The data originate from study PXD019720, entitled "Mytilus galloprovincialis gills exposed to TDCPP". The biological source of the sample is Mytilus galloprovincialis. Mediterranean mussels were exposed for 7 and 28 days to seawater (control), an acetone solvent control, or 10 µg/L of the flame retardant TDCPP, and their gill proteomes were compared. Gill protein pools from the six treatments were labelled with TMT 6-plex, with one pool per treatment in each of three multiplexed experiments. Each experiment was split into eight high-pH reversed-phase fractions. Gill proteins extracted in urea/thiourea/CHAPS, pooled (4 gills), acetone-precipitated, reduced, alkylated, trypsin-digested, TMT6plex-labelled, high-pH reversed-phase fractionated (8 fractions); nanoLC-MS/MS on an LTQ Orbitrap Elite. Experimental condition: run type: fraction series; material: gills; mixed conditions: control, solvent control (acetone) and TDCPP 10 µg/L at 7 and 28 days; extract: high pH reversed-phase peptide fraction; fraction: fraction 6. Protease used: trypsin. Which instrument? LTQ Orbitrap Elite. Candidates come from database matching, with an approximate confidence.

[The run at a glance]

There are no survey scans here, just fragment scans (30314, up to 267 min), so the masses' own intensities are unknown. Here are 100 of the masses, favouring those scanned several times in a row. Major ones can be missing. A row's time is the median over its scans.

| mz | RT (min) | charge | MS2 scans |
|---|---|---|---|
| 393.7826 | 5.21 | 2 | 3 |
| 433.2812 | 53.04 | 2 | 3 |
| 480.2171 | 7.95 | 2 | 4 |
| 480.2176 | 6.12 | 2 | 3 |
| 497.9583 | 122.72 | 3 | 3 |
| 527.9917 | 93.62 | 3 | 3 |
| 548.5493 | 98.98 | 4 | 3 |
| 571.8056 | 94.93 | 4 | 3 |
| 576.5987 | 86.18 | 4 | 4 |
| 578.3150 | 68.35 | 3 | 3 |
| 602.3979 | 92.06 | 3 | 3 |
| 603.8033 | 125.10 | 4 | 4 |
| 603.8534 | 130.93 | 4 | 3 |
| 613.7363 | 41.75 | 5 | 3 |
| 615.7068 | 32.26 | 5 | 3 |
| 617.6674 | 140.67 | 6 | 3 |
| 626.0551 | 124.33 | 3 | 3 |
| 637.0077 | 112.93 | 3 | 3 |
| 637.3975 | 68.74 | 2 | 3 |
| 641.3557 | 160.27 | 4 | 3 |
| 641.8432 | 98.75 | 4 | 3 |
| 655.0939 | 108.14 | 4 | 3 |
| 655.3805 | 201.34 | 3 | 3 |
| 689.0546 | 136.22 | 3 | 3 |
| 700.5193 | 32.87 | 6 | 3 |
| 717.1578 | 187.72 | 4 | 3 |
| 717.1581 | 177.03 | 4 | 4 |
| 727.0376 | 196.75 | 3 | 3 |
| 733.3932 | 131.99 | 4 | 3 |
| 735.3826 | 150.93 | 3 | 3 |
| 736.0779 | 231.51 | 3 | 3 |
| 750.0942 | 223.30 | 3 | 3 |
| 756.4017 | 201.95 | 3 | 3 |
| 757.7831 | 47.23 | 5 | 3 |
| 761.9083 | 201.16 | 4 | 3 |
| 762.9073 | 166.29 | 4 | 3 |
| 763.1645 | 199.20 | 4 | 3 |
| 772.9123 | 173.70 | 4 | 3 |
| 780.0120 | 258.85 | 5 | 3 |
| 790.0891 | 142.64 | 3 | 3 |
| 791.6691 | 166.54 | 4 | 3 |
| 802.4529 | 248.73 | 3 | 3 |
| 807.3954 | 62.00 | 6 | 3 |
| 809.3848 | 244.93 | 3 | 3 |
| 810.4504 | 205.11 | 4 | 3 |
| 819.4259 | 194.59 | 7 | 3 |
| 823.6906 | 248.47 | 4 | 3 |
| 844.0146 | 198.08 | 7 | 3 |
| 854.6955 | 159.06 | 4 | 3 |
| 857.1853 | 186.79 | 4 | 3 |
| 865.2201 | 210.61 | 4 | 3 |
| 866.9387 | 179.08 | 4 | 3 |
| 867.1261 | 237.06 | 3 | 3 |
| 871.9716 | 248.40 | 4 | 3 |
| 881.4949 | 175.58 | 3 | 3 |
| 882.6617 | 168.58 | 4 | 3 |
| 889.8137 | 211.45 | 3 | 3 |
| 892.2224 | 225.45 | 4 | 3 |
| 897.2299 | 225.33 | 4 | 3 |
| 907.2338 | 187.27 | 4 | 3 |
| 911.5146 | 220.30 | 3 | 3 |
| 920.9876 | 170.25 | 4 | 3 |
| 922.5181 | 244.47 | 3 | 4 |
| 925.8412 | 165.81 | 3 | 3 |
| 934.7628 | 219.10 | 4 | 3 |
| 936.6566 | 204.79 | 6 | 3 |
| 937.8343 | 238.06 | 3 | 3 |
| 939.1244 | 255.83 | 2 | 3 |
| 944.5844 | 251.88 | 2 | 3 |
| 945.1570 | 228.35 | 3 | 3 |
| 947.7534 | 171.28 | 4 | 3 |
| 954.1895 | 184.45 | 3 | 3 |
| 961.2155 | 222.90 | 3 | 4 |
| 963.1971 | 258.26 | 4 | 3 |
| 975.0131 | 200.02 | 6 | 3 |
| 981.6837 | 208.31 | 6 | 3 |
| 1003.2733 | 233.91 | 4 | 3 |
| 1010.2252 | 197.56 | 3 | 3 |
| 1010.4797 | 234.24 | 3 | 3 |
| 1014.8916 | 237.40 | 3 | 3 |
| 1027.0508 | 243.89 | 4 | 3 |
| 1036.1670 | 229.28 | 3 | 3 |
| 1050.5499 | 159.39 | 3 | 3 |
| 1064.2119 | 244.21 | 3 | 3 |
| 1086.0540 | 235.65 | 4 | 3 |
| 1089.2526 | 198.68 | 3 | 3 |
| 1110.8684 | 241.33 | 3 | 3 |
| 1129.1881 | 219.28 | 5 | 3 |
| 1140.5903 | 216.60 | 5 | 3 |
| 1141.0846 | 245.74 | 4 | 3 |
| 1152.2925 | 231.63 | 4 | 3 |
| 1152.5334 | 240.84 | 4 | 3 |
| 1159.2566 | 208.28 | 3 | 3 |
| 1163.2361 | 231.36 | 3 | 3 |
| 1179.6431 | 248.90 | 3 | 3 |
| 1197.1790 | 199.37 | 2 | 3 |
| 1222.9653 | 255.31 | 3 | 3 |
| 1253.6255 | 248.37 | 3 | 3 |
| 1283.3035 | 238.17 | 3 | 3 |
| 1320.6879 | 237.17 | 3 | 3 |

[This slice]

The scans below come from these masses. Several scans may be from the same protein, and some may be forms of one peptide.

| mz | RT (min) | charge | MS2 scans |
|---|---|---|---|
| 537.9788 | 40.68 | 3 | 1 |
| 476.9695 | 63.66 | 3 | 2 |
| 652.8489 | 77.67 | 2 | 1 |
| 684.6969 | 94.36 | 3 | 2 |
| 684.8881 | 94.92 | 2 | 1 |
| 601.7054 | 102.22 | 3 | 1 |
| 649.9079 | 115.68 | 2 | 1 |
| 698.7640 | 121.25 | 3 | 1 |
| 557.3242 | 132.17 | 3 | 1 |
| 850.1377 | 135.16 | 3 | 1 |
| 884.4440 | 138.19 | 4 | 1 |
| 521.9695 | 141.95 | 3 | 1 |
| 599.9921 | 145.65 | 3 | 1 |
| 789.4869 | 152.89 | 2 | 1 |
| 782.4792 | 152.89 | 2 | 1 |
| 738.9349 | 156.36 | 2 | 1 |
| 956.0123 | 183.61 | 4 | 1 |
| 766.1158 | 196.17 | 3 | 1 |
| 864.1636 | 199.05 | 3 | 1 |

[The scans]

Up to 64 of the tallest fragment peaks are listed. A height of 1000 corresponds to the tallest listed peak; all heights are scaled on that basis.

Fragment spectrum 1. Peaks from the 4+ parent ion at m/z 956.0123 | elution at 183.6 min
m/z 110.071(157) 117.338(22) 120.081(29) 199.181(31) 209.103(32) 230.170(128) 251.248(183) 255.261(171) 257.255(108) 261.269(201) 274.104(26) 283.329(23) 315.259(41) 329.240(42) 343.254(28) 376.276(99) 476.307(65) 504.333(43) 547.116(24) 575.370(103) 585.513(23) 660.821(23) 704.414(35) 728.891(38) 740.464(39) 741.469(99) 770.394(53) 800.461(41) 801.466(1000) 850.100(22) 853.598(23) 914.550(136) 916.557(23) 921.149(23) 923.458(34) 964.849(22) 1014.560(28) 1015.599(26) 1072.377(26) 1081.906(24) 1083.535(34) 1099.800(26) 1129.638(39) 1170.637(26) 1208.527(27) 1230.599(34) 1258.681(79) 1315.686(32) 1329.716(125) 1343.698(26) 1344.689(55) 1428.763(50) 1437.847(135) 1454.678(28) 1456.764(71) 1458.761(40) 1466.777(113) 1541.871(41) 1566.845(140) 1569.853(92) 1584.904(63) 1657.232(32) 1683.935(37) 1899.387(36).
Annotation:
y1 376.276
y2 504.333
y3 575.370
y4 704.414
y5 801.466
y6 914.550
y7 1015.599
y8 1129.638
y9 1258.681
y10 1329.716
y11 1466.777
b5 770.394
b8 1083.535
b9 1230.599
b10 1343.698
b11 1456.764
b11(2+) 728.891
b12 1569.853
a10 1315.686
HA internal 209.103
TDG internal 274.104
H immonium 110.071
F immonium 120.081
tag ion 230.170
Proposed peptides: {"[TMT6plex]-GDRPDAQNFLIIITDGVSNVHAENTIPEAQK[TMT6plex]": "99%"}
Protein: Collagen, type VI, alpha (MGAL_10B022863, A0A8B6H779)

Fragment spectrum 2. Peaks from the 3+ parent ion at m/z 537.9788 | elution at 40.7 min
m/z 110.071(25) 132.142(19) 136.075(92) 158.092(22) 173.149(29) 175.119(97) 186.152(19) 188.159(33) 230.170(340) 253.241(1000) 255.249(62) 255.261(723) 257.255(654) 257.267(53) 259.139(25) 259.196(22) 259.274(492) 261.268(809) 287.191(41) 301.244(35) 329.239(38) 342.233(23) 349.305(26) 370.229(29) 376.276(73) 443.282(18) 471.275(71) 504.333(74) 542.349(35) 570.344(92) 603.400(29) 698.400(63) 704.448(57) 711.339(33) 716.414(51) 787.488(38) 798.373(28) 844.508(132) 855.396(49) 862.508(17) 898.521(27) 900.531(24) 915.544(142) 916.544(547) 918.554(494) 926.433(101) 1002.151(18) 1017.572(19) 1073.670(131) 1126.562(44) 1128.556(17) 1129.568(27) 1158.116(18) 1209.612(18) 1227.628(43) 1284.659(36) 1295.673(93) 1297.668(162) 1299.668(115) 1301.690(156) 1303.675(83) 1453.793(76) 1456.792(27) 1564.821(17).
Annotation:
y1 175.119
y6 711.339
y7 798.373
y8 855.396
y9 926.433
b1 329.239
y1-NH3 158.092
y2-NH3 259.139
a1 301.244
Y immonium 136.075
tag ion 230.170
Proposed peptides: {"[TMT6plex]-VK[TMT6plex]AGSGNTYTR": "90%"}
Protein: Short-chain collagen C4-like (MGAL_10B013661, A0A8B6FC70)

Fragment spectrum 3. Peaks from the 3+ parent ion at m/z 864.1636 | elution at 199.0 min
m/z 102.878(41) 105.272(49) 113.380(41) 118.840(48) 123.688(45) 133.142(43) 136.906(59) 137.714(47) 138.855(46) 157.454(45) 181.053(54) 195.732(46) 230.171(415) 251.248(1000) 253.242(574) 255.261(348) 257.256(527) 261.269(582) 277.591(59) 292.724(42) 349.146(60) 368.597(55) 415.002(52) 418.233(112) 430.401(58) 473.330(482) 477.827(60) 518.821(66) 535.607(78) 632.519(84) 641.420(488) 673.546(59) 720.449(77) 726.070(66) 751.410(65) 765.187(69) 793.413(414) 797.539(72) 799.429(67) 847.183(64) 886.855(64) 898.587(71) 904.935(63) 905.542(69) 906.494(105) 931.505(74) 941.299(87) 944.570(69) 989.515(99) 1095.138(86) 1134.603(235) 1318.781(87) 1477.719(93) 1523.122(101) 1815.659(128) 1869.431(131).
Annotation:
y2 473.330
y4 641.420
b2 418.233
b5 793.413
b6 906.494
b8 1134.603
tag ion 230.171
Proposed peptides: {"[TMT6plex]-MGIFDLLDEESK[TMT6plex]LPAPK[TMT6plex]": "90%"}
Protein: Myosin VI (MGAL_10B023042, A0A8B6H0Z6)

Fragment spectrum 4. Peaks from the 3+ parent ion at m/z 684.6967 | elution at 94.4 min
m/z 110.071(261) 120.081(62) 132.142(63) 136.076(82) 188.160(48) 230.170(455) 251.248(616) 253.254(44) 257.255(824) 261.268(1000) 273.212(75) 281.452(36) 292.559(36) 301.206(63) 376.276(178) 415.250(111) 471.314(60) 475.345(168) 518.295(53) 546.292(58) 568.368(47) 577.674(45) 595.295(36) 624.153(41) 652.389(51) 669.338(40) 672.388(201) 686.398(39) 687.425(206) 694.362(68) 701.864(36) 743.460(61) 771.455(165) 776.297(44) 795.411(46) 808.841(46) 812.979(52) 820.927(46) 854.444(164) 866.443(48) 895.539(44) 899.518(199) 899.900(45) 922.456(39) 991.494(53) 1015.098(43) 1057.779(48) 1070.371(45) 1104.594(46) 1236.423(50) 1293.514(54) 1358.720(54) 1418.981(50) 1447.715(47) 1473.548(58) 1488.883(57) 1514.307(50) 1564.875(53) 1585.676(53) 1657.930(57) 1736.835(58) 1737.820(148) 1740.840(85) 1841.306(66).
Annotation:
y1 376.276
y2 475.345
y4 687.425
y11 1358.720
b1 301.206
b2 415.250
b3 546.292
b7 922.456
a1 273.212
a3 518.295
F immonium 120.081
tag ion 230.170
Proposed peptides: {"[TMT6plex]-ANMFTAGNGDRPDVK[TMT6plex] selected as M+1": "90%"}
Protein: Collagen, type VI, alpha (MGAL_10B022863, A0A8B6H779)

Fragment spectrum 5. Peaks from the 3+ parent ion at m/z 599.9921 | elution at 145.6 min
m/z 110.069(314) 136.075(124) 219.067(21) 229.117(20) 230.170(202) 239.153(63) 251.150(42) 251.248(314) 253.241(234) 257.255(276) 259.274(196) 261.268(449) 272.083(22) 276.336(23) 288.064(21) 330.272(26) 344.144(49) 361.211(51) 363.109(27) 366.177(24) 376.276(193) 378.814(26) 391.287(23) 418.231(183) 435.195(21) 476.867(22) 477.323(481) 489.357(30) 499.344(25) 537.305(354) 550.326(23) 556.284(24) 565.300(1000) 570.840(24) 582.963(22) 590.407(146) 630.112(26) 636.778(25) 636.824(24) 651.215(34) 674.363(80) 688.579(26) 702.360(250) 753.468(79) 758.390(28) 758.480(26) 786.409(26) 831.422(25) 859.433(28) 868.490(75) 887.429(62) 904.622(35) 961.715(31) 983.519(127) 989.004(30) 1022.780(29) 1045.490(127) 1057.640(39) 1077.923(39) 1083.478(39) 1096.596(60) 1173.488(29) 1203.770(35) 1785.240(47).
Annotation:
y1 376.276
y2 477.323
y3 590.407
y4 753.468
y5 868.490
y6 983.519
y7 1096.596
b1 361.211
b2 418.231
b3 565.300
b4 702.360
b7 1045.490
a3 537.305
a4 674.363
LD internal 229.117
HL internal 251.150
LDD internal 344.144
HLD internal 366.177
H immonium 110.069
Y immonium 136.075
tag ion 230.170
Proposed peptides: {"[TMT6plex]-MGFHLDDYITK[TMT6plex]": "99%"}
Protein: Collagen, type VI, alpha (MGAL_10B022863, A0A8B6H779)

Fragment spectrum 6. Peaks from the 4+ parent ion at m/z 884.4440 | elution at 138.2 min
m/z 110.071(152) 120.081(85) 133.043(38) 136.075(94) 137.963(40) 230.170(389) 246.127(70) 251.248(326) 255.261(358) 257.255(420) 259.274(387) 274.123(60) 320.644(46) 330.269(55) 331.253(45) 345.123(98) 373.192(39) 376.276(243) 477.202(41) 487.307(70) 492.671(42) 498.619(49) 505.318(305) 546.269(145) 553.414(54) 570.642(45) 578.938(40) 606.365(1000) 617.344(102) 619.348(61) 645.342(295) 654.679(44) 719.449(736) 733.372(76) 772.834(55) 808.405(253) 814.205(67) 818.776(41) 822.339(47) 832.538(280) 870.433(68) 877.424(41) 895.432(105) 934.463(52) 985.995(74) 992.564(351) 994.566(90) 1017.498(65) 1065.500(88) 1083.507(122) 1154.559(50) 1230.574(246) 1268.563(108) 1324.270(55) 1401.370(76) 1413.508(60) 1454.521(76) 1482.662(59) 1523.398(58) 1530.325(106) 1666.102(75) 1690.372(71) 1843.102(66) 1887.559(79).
Annotation:
y1 376.276
y2 505.318
y3 606.365
y4 719.449
y5 832.538
y6 992.564
b3 546.269
b4 645.342
b5 808.405
b6 895.432
b8 1083.507
b9 1230.574
b11 1482.662
y2-H2O 487.307
b6-H2O 877.424
b8-H2O 1065.500
a4 617.344
C[Carbamidomethyl]L-CO internal 246.127
C[Carbamidomethyl]L internal 274.123
PC[Carbamidomethyl]S internal 345.123
VC[Carbamidomethyl]L internal 373.192
DK[TMT6plex]EM internal 733.372
H immonium 110.071
F immonium 120.081
C(cam) immonium 133.043
Y immonium 136.075
tag ion 230.170
Proposed peptides: {"[TMT6plex]-DNSVYSTSFHDK[TMT6plex]EMPC[Carbamidomethyl]SVC[Carbamidomethyl]LITEK[TMT6plex]": "99%"}
Protein: Short-chain collagen C4-like (MGAL_10B013661, A0A8B6FC70)

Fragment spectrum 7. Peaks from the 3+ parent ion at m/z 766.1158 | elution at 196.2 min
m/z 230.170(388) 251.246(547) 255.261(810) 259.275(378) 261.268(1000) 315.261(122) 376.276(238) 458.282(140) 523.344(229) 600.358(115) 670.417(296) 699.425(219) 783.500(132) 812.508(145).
Annotation:
y1 376.276
y2 523.344
y3 670.417
y4 783.500
b2 458.282
b4 600.358
b5 699.425
b6 812.508
a1 315.261
tag ion 230.170
Proposed peptides: {"[TMT6plex]-IDAAVIRDDTTILFFK[TMT6plex]": "99%"}
Protein: Matrix metalloproteinase-14 (Membrane-inserted) (MGAL_10B064187, A0A8B6GWE8)

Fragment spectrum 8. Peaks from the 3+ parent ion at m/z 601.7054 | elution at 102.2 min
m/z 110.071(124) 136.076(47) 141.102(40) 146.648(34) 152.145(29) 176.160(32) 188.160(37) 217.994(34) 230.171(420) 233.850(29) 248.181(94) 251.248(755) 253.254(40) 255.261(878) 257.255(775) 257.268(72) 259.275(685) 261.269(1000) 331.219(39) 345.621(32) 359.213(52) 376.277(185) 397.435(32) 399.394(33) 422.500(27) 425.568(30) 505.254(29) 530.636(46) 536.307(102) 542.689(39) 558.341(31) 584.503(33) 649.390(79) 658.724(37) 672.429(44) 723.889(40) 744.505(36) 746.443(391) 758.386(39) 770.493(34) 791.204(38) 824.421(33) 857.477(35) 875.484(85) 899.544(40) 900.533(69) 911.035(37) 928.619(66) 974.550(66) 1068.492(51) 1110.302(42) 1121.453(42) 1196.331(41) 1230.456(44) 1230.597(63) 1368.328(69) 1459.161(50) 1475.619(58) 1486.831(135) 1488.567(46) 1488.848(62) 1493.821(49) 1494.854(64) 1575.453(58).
Annotation:
y1 376.277
y2 536.307
y3 649.390
y4 746.443
y5 875.484
y6 974.550
b1 359.213
b4 928.619
y5-H2O 857.477
a1 331.219
tag ion 230.171
Proposed peptides: {"[TMT6plex]-EK[TMT6plex]LVEPLC[Carbamidomethyl]K[TMT6plex]": "90%"}
Protein: Collagen, type VI, alpha (MGAL_10B022863, A0A8B6H779)

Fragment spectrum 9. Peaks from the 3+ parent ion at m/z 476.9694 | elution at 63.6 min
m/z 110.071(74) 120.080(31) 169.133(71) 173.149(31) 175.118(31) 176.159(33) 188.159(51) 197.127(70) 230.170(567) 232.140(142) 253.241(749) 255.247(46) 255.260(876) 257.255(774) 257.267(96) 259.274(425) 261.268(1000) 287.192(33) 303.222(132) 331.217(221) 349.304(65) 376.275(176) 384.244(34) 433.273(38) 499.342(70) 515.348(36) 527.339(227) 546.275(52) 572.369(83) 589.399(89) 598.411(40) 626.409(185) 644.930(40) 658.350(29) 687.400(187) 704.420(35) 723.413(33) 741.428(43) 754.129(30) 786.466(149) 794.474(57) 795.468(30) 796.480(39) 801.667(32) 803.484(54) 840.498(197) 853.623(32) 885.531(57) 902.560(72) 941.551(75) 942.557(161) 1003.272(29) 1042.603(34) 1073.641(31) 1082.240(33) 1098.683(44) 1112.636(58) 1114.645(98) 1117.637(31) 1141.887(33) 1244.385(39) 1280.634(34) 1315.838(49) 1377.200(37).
Annotation:
y1 376.275
y3 589.399
y4 704.420
y5 803.484
y6 902.560
y8 1098.683
b1 331.217
b3 527.339
b4 626.409
b6 840.498
y2-NH3 515.348
y3-NH3 572.369
y4-NH3 687.400
y5-NH3 786.466
y6-NH3 885.531
a1 303.222
a3 499.342
a4 598.411
tag ion 230.170
Proposed peptides: {"[TMT6plex]-TPVVVDGRK[TMT6plex]": "99%"}
Protein: Collagen, type VI, alpha (MGAL_10B022863, A0A8B6H779)

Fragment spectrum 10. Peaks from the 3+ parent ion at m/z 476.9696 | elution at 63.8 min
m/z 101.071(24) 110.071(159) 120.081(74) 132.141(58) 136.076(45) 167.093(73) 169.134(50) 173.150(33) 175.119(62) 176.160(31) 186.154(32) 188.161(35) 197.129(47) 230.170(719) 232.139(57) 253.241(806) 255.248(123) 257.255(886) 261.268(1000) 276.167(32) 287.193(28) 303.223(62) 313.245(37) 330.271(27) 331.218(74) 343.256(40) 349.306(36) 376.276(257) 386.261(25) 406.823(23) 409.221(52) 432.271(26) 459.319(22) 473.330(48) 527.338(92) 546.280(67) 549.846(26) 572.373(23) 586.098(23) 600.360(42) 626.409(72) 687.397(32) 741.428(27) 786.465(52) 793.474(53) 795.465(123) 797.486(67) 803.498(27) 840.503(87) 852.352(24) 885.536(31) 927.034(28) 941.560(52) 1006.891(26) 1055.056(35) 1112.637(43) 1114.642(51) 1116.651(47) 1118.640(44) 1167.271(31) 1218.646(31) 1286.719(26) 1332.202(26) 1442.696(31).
The same precursor as scan 9 and at about the same time. Shared peaks include that scan's b1, b3, b4, b6, y1 and y5.
Annotation:
y1 376.276
y5 803.498
y8(2+) 549.846
b1 331.218
b3 527.338
b4 626.409
b6 840.503
y3-NH3 572.373
y4-NH3 687.397
y5-NH3 786.465
y6-NH3 885.536
a1 303.223
tag ion 230.170
Proposed peptides: {"[TMT6plex]-TPVVVDGRK[TMT6plex]": "90%"}
Protein: Collagen, type VI, alpha (MGAL_10B022863, A0A8B6H779)

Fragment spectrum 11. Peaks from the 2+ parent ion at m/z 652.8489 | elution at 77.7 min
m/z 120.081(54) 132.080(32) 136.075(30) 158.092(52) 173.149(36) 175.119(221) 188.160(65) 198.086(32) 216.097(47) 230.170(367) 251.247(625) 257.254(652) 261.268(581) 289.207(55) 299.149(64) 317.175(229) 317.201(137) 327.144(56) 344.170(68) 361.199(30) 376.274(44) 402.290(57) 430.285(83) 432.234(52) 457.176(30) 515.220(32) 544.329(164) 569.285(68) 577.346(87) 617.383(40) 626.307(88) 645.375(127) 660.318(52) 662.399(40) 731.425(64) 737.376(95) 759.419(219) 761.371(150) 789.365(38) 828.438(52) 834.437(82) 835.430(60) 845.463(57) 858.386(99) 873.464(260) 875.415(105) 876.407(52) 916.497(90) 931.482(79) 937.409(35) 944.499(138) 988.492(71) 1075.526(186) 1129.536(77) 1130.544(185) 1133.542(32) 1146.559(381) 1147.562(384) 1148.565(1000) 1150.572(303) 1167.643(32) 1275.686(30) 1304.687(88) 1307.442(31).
Annotation:
y1 175.119
y2 361.199
y3 432.234
y5 660.318
y6 761.371
y7 875.415
y8 988.492
b1 317.201
b2 430.285
b3 544.329
b4 645.375
b5 759.419
b6 873.464
b7 944.499
y1-NH3 158.092
y2-NH3 344.170
y7-NH3 858.386
a1 289.207
a2 402.290
a4 617.383
a5 731.425
a6 845.463
prec 1304.687
tag ion 230.170
Proposed peptides: {"[TMT6plex]-SLNTNNAWR": "99%"}
Protein: Collagen, type VI, alpha (MGAL_10B022863, A0A8B6H779)
Another precursor seems to contribute: [TMT6plex]-SHDGYSFPPC[Carbamidomethyl]SNK[TMT6plex]/3 at m/z 651.99, with y1 376.274, b3 569.285, y3 577.346, b4 626.307, y4 737.376, y5 834.437, b6 876.407, y6 931.482

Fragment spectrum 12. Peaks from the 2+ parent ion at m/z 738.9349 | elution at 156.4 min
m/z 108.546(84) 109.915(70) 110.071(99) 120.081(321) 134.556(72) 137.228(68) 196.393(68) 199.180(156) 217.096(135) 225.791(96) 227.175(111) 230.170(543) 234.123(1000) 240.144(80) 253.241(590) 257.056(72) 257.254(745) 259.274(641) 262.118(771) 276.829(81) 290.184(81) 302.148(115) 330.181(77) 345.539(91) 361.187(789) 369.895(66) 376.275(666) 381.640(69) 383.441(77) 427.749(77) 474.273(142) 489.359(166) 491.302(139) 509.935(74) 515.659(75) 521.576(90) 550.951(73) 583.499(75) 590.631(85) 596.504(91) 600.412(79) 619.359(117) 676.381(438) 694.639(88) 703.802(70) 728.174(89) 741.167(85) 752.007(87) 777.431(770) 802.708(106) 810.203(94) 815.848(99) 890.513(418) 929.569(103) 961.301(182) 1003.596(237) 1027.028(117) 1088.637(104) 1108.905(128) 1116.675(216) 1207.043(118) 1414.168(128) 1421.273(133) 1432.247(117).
Annotation:
y1 376.275
y2 491.302
y3 619.359
y4 676.381
y5 777.431
y6 890.513
y7 1003.596
y8 1116.675
b2 262.118
b3 361.187
b4 474.273
a2 234.123
LL-CO internal 199.180
LL internal 227.175
F immonium 120.081
tag ion 230.170
Proposed peptides: {"NFVLLLTGQDK[TMT6plex]": "99%"}
Protein: Collagen, type VI, alpha (MGAL_10B022863, A0A8B6H779)

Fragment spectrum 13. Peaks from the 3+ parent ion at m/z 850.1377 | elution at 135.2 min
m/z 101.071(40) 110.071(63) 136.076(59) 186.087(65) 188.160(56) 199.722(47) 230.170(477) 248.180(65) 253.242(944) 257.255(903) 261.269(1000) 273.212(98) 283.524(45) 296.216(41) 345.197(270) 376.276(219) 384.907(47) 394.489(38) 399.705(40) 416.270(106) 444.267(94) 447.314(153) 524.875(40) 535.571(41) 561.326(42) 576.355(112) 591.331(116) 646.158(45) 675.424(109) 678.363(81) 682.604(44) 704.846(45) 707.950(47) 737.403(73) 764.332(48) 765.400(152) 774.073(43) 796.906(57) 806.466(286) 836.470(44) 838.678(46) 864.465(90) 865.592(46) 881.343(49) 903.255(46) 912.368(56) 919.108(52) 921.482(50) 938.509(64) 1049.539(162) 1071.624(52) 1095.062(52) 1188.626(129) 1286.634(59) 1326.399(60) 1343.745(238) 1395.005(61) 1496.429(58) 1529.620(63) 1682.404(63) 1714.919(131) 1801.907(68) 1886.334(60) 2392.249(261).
Annotation:
y1 376.276
y2 447.314
y3 576.355
y4 675.424
y5 806.466
y11 1343.745
b1 345.197
b2 444.267
b3 591.331
b4 678.363
b5 765.400
b6 864.465
b7 921.482
b8 1049.539
b9-NH3 1188.626
a2 416.270
a5 737.403
a6 836.470
Q immonium 101.071
tag ion 230.170
Proposed peptides: {"[TMT6plex]-DVFSSVGQRPAANAIMVEAK[TMT6plex]": "99%"}
Protein: Vacuolar protein sorting-associated protein 13A/C (MGAL_10B070249, A0A8B6GML2)

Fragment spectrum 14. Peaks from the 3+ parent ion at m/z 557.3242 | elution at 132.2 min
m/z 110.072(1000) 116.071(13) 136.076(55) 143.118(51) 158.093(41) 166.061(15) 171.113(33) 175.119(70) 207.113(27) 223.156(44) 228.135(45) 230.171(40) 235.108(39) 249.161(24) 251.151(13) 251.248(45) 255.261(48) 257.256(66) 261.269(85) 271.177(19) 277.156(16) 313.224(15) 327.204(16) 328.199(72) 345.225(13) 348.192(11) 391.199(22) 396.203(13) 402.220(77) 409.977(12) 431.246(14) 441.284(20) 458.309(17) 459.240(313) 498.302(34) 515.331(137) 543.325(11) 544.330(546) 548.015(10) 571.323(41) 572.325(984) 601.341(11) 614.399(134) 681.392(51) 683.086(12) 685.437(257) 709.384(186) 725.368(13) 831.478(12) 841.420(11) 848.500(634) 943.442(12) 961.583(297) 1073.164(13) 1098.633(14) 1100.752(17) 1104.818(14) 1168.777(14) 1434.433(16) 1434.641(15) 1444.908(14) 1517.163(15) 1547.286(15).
Annotation:
y1 175.119
y3 345.225
y4 458.309
y5 515.331
y6 614.399
y7 685.437
y8 848.500
y9 961.583
b2 402.220
b3 459.240
b4 572.325
b5 709.384
y1-NH3 158.093
y2-NH3 271.177
y3-NH3 328.199
y4-NH3 441.284
y5-NH3 498.302
y8-NH3 831.478
a3 431.246
a4 544.330
a5 681.392
GI-CO internal 143.118
GI internal 171.113
YA-CO internal 207.113
IH-CO internal 223.156
AVG internal 228.135
YA internal 235.108
IY-CO internal 249.161
IH internal 251.151
IY internal 277.156
VGIG internal 327.204
IYA internal 348.192
YAVG internal 391.199
H immonium 110.072
Y immonium 136.076
tag ion 230.171
Proposed peptides: {"[TMT6plex]-GDGIHIYAVGIGLR": "99%"}
Protein: Collagen, type VI, alpha (MGAL_10B022863, A0A8B6H779)

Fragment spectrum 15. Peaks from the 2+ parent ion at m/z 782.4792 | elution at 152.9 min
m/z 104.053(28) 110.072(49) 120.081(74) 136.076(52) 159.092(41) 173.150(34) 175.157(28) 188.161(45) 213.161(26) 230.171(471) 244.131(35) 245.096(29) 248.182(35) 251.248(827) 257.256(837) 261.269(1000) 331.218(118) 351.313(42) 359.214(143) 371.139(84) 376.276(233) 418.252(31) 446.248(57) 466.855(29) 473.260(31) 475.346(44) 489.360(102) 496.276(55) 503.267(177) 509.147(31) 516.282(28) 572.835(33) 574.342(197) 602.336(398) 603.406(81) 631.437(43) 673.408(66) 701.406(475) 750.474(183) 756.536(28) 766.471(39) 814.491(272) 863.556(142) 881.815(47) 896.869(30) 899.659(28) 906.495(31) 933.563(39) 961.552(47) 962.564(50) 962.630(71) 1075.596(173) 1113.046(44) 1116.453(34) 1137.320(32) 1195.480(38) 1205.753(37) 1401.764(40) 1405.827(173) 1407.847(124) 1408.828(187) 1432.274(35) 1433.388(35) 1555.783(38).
Annotation:
y1 376.276
y2 489.360
y3 603.406
y4 750.474
y5 863.556
y6 962.630
y9 1205.753
b1 359.214
b2 446.248
b3 503.267
b4 602.336
b5 701.406
b6 814.491
b7 961.552
b8 1075.596
a1 331.218
a2 418.252
a4 574.342
a5 673.408
a7 933.563
SGV internal 244.131
F immonium 120.081
tag ion 230.171
Proposed peptides: {"[TMT6plex]-ESGVVIFNLK[TMT6plex]": "99%"}
Protein: Collagen, type VI, alpha (MGAL_10B022863, A0A8B6H779)

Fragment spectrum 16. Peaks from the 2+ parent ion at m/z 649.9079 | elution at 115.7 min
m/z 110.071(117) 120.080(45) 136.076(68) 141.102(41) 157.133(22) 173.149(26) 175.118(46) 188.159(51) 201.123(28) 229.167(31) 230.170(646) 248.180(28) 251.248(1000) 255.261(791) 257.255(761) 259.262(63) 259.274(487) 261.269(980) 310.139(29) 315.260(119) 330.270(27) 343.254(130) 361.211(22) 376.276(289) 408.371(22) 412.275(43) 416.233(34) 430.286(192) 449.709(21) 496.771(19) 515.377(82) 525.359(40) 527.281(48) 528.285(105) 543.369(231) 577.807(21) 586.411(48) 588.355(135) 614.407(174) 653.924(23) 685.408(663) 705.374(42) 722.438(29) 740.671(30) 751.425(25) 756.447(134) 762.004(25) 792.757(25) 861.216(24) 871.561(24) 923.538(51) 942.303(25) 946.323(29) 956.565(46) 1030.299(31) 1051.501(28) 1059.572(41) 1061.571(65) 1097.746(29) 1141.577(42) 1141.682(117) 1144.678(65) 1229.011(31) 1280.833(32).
Annotation:
y1 376.276
y3 588.355
y4 685.408
y5 756.447
y7 956.565
b1 343.254
b2 430.286
b3 543.369
b4 614.407
b7 923.538
b2-H2O 412.275
b3-H2O 525.359
a1 315.260
a3 515.377
a4 586.411
PPD internal 310.139
tag ion 230.170
Proposed peptides: {"[TMT6plex]-LSLAPPDK[TMT6plex]": "99%"}
Protein: Myosin VI (MGAL_10B023042, A0A8B6H0Z6)

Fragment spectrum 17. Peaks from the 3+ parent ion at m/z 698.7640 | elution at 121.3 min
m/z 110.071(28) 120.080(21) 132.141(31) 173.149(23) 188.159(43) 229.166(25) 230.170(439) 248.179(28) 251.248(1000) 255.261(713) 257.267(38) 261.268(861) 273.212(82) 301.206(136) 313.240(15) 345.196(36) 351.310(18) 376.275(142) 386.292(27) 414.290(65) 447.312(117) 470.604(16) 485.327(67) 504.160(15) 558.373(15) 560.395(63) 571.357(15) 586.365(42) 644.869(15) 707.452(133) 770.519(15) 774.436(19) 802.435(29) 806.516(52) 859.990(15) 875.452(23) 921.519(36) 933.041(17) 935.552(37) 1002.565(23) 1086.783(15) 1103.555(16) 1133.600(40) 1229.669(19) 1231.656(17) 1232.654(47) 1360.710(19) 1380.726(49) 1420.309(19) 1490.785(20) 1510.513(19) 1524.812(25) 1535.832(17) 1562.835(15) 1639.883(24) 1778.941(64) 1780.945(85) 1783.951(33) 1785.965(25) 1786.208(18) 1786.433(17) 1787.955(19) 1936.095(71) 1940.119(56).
Annotation:
y1 376.275
y2 447.312
y3 560.395
b1 301.206
b2 414.290
b3 485.327
a1 273.212
a2 386.292
F immonium 120.080
tag ion 230.170
Proposed peptides: {"[TMT6plex]-AIATSEK[TMT6plex]EVFIAK[TMT6plex]": "99%"}
Protein: Collagen, type VI, alpha (MGAL_10B022863, A0A8B6H779)

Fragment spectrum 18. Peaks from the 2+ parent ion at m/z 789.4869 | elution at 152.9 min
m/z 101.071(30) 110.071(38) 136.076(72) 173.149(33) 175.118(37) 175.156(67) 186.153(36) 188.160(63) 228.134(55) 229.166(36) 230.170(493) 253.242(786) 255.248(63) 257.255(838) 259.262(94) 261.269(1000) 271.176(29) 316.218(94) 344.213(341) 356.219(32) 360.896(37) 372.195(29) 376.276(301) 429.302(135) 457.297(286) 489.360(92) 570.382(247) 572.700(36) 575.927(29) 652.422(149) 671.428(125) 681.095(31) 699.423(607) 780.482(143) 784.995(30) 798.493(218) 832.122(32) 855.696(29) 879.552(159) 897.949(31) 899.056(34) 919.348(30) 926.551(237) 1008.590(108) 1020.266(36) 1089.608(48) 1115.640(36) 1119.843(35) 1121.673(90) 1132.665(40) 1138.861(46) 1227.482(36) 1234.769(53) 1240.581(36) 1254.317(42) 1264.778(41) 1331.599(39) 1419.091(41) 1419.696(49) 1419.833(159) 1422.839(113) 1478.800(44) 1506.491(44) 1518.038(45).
Annotation:
y1 376.276
y2 489.360
y3 652.422
y4 780.482
y5 879.552
y6 1008.590
y7 1121.673
y8 1234.769
b1 344.213
b2 457.297
b3 570.382
b4 699.423
b5 798.493
b6 926.551
b7 1089.608
a1 316.218
a2 429.302
a4 671.428
LLE internal 356.219
Q immonium 101.071
Y immonium 136.076
tag ion 230.170
Proposed peptides: {"[TMT6plex]-NLLEVQYLK[TMT6plex]": "99%"}
Protein: Vacuolar protein sorting-associated protein 13A/C (MGAL_10B070249, A0A8B6GML2)

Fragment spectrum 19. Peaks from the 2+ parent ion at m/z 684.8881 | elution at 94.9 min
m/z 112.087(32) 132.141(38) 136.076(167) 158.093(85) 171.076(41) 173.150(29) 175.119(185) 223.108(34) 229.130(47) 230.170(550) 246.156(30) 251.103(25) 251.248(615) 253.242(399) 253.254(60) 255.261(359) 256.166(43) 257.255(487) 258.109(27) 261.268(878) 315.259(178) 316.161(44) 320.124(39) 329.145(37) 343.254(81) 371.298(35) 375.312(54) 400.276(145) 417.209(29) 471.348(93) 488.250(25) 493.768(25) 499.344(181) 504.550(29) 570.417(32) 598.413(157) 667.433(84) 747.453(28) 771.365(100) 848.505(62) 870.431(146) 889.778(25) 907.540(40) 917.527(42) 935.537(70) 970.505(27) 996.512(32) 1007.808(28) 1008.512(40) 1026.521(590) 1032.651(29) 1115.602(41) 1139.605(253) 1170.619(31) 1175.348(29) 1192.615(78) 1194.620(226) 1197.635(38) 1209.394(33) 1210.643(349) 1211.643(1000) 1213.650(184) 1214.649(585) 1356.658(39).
Annotation:
y1 175.119
y2 246.156
y7 771.365
y8 870.431
y10 1026.521
b1 343.254
b2 400.276
b3 499.344
b4 598.413
b6 848.505
b7 935.537
y1-NH3 158.093
y2-NH3 229.130
y3-NH3 316.161
y4-NH3 417.209
y10-H2O 1008.512
b5-H2O 667.433
b7-H2O 917.527
a1 315.259
a3 471.348
a4 570.417
a7 907.540
GVV internal 256.166
R-NH3 immonium 112.087
Y immonium 136.076
tag ion 230.170
Proposed peptides: {"[TMT6plex]-IGVVSYSTSAR": "99%"}
Protein: Collagen, type VI, alpha (MGAL_10B022863, A0A8B6H779)

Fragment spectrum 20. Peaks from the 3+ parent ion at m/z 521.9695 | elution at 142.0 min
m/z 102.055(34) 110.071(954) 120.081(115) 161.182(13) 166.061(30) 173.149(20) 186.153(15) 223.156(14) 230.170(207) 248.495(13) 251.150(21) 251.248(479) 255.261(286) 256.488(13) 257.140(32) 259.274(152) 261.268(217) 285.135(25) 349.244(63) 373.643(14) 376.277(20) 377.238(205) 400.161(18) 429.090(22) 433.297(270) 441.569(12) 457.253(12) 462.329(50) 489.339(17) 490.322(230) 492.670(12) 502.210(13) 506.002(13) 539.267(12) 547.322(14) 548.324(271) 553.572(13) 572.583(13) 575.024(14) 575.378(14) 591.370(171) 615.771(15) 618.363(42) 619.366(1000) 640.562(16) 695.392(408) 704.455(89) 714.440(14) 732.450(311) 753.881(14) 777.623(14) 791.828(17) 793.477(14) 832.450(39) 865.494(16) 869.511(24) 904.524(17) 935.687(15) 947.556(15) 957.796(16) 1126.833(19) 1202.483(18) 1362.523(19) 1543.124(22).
Annotation:
y1 376.277
y2 433.297
y3 548.324
y4 695.392
y5 832.450
b1 377.238
b2 490.322
b3 619.366
b4 732.450
b5 869.511
b4-H2O 714.440
a1 349.244
a2 462.329
a3 591.370
a4 704.455
IH-CO internal 223.156
IH internal 251.150
HF-CO internal 257.140
HF internal 285.135
HFD internal 400.161
E immonium 102.055
H immonium 110.071
F immonium 120.081
tag ion 230.170
Proposed peptides: {"[TMT6plex]-FIEIHFDGK[TMT6plex]": "99%"}
Protein: Myosin VI (MGAL_10B023042, A0A8B6H0Z6)

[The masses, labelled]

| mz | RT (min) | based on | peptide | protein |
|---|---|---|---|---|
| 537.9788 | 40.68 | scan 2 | [TMT6plex]-VK[TMT6plex]AGSGNTYTR | Short-chain collagen C4-like (A0A8B6FC70) |
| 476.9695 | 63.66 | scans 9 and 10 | [TMT6plex]-TPVVVDGRK[TMT6plex] | Collagen, type VI, alpha (A0A8B6H779) |
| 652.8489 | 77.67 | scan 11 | [TMT6plex]-SLNTNNAWR | Collagen, type VI, alpha (A0A8B6H779) |
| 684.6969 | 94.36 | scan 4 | [TMT6plex]-ANMFTAGNGDRPDVK[TMT6plex] selected as M+1 | Collagen, type VI, alpha (A0A8B6H779) |
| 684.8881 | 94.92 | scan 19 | [TMT6plex]-IGVVSYSTSAR | Collagen, type VI, alpha (A0A8B6H779) |
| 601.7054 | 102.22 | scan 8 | [TMT6plex]-EK[TMT6plex]LVEPLC[Carbamidomethyl]K[TMT6plex] | Collagen, type VI, alpha (A0A8B6H779) |
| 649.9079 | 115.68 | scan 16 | [TMT6plex]-LSLAPPDK[TMT6plex] | Myosin VI (A0A8B6H0Z6) |
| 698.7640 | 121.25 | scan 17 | [TMT6plex]-AIATSEK[TMT6plex]EVFIAK[TMT6plex] | Collagen, type VI, alpha (A0A8B6H779) |
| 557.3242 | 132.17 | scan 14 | [TMT6plex]-GDGIHIYAVGIGLR | Collagen, type VI, alpha (A0A8B6H779) |
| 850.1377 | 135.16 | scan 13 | [TMT6plex]-DVFSSVGQRPAANAIMVEAK[TMT6plex] | Vacuolar protein sorting-associated protein 13A/C (A0A8B6GML2) |
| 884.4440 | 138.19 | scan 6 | [TMT6plex]-DNSVYSTSFHDK[TMT6plex]EMPC[Carbamidomethyl]SVC[Carbamidomethyl]LITEK[TMT6plex] | Short-chain collagen C4-like (A0A8B6FC70) |
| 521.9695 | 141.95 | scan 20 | [TMT6plex]-FIEIHFDGK[TMT6plex] | Myosin VI (A0A8B6H0Z6) |
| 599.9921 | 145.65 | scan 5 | [TMT6plex]-MGFHLDDYITK[TMT6plex] | Collagen, type VI, alpha (A0A8B6H779) |
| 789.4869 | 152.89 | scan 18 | [TMT6plex]-NLLEVQYLK[TMT6plex] | Vacuolar protein sorting-associated protein 13A/C (A0A8B6GML2) |
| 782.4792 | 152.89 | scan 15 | [TMT6plex]-ESGVVIFNLK[TMT6plex] | Collagen, type VI, alpha (A0A8B6H779) |
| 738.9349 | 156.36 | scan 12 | NFVLLLTGQDK[TMT6plex] | Collagen, type VI, alpha (A0A8B6H779) |
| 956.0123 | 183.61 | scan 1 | [TMT6plex]-GDRPDAQNFLIIITDGVSNVHAENTIPEAQK[TMT6plex] | Collagen, type VI, alpha (A0A8B6H779) |
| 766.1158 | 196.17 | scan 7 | [TMT6plex]-IDAAVIRDDTTILFFK[TMT6plex] | Matrix metalloproteinase-14 (Membrane-inserted) (A0A8B6GWE8) |
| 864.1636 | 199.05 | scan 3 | [TMT6plex]-MGIFDLLDEESK[TMT6plex]LPAPK[TMT6plex] | Myosin VI (A0A8B6H0Z6) |

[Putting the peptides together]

- Scans 1, 4, 5, 8, 9, 10, 11, 12, 14, 15, 17 and 19: 11 peptides of Collagen, type VI, alpha (MGAL_10B022863, A0A8B6H779). These scans cover residues 283-292, 2204-2217, 2931-2939, 4497-4511, 5242-5261, 5536-5544, 6076-6097, 6133-6163 and 6409-6421 of its 6443 residues.
- Scans 2 and 6: 2 peptides of Short-chain collagen C4-like (MGAL_10B013661, A0A8B6FC70). These scans cover residues 64-74 and 138-161 of its 249 residues.
- Scans 3, 16 and 20: 3 peptides of Myosin VI (MGAL_10B023042, A0A8B6H0Z6). These scans cover residues 210-218, 264-271 and 525-541 of its 1258 residues.
- Scans 13 and 18: 2 peptides of Vacuolar protein sorting-associated protein 13A/C (MGAL_10B070249, A0A8B6GML2). These scans cover residues 510-529 and 956-964 of its 2456 residues.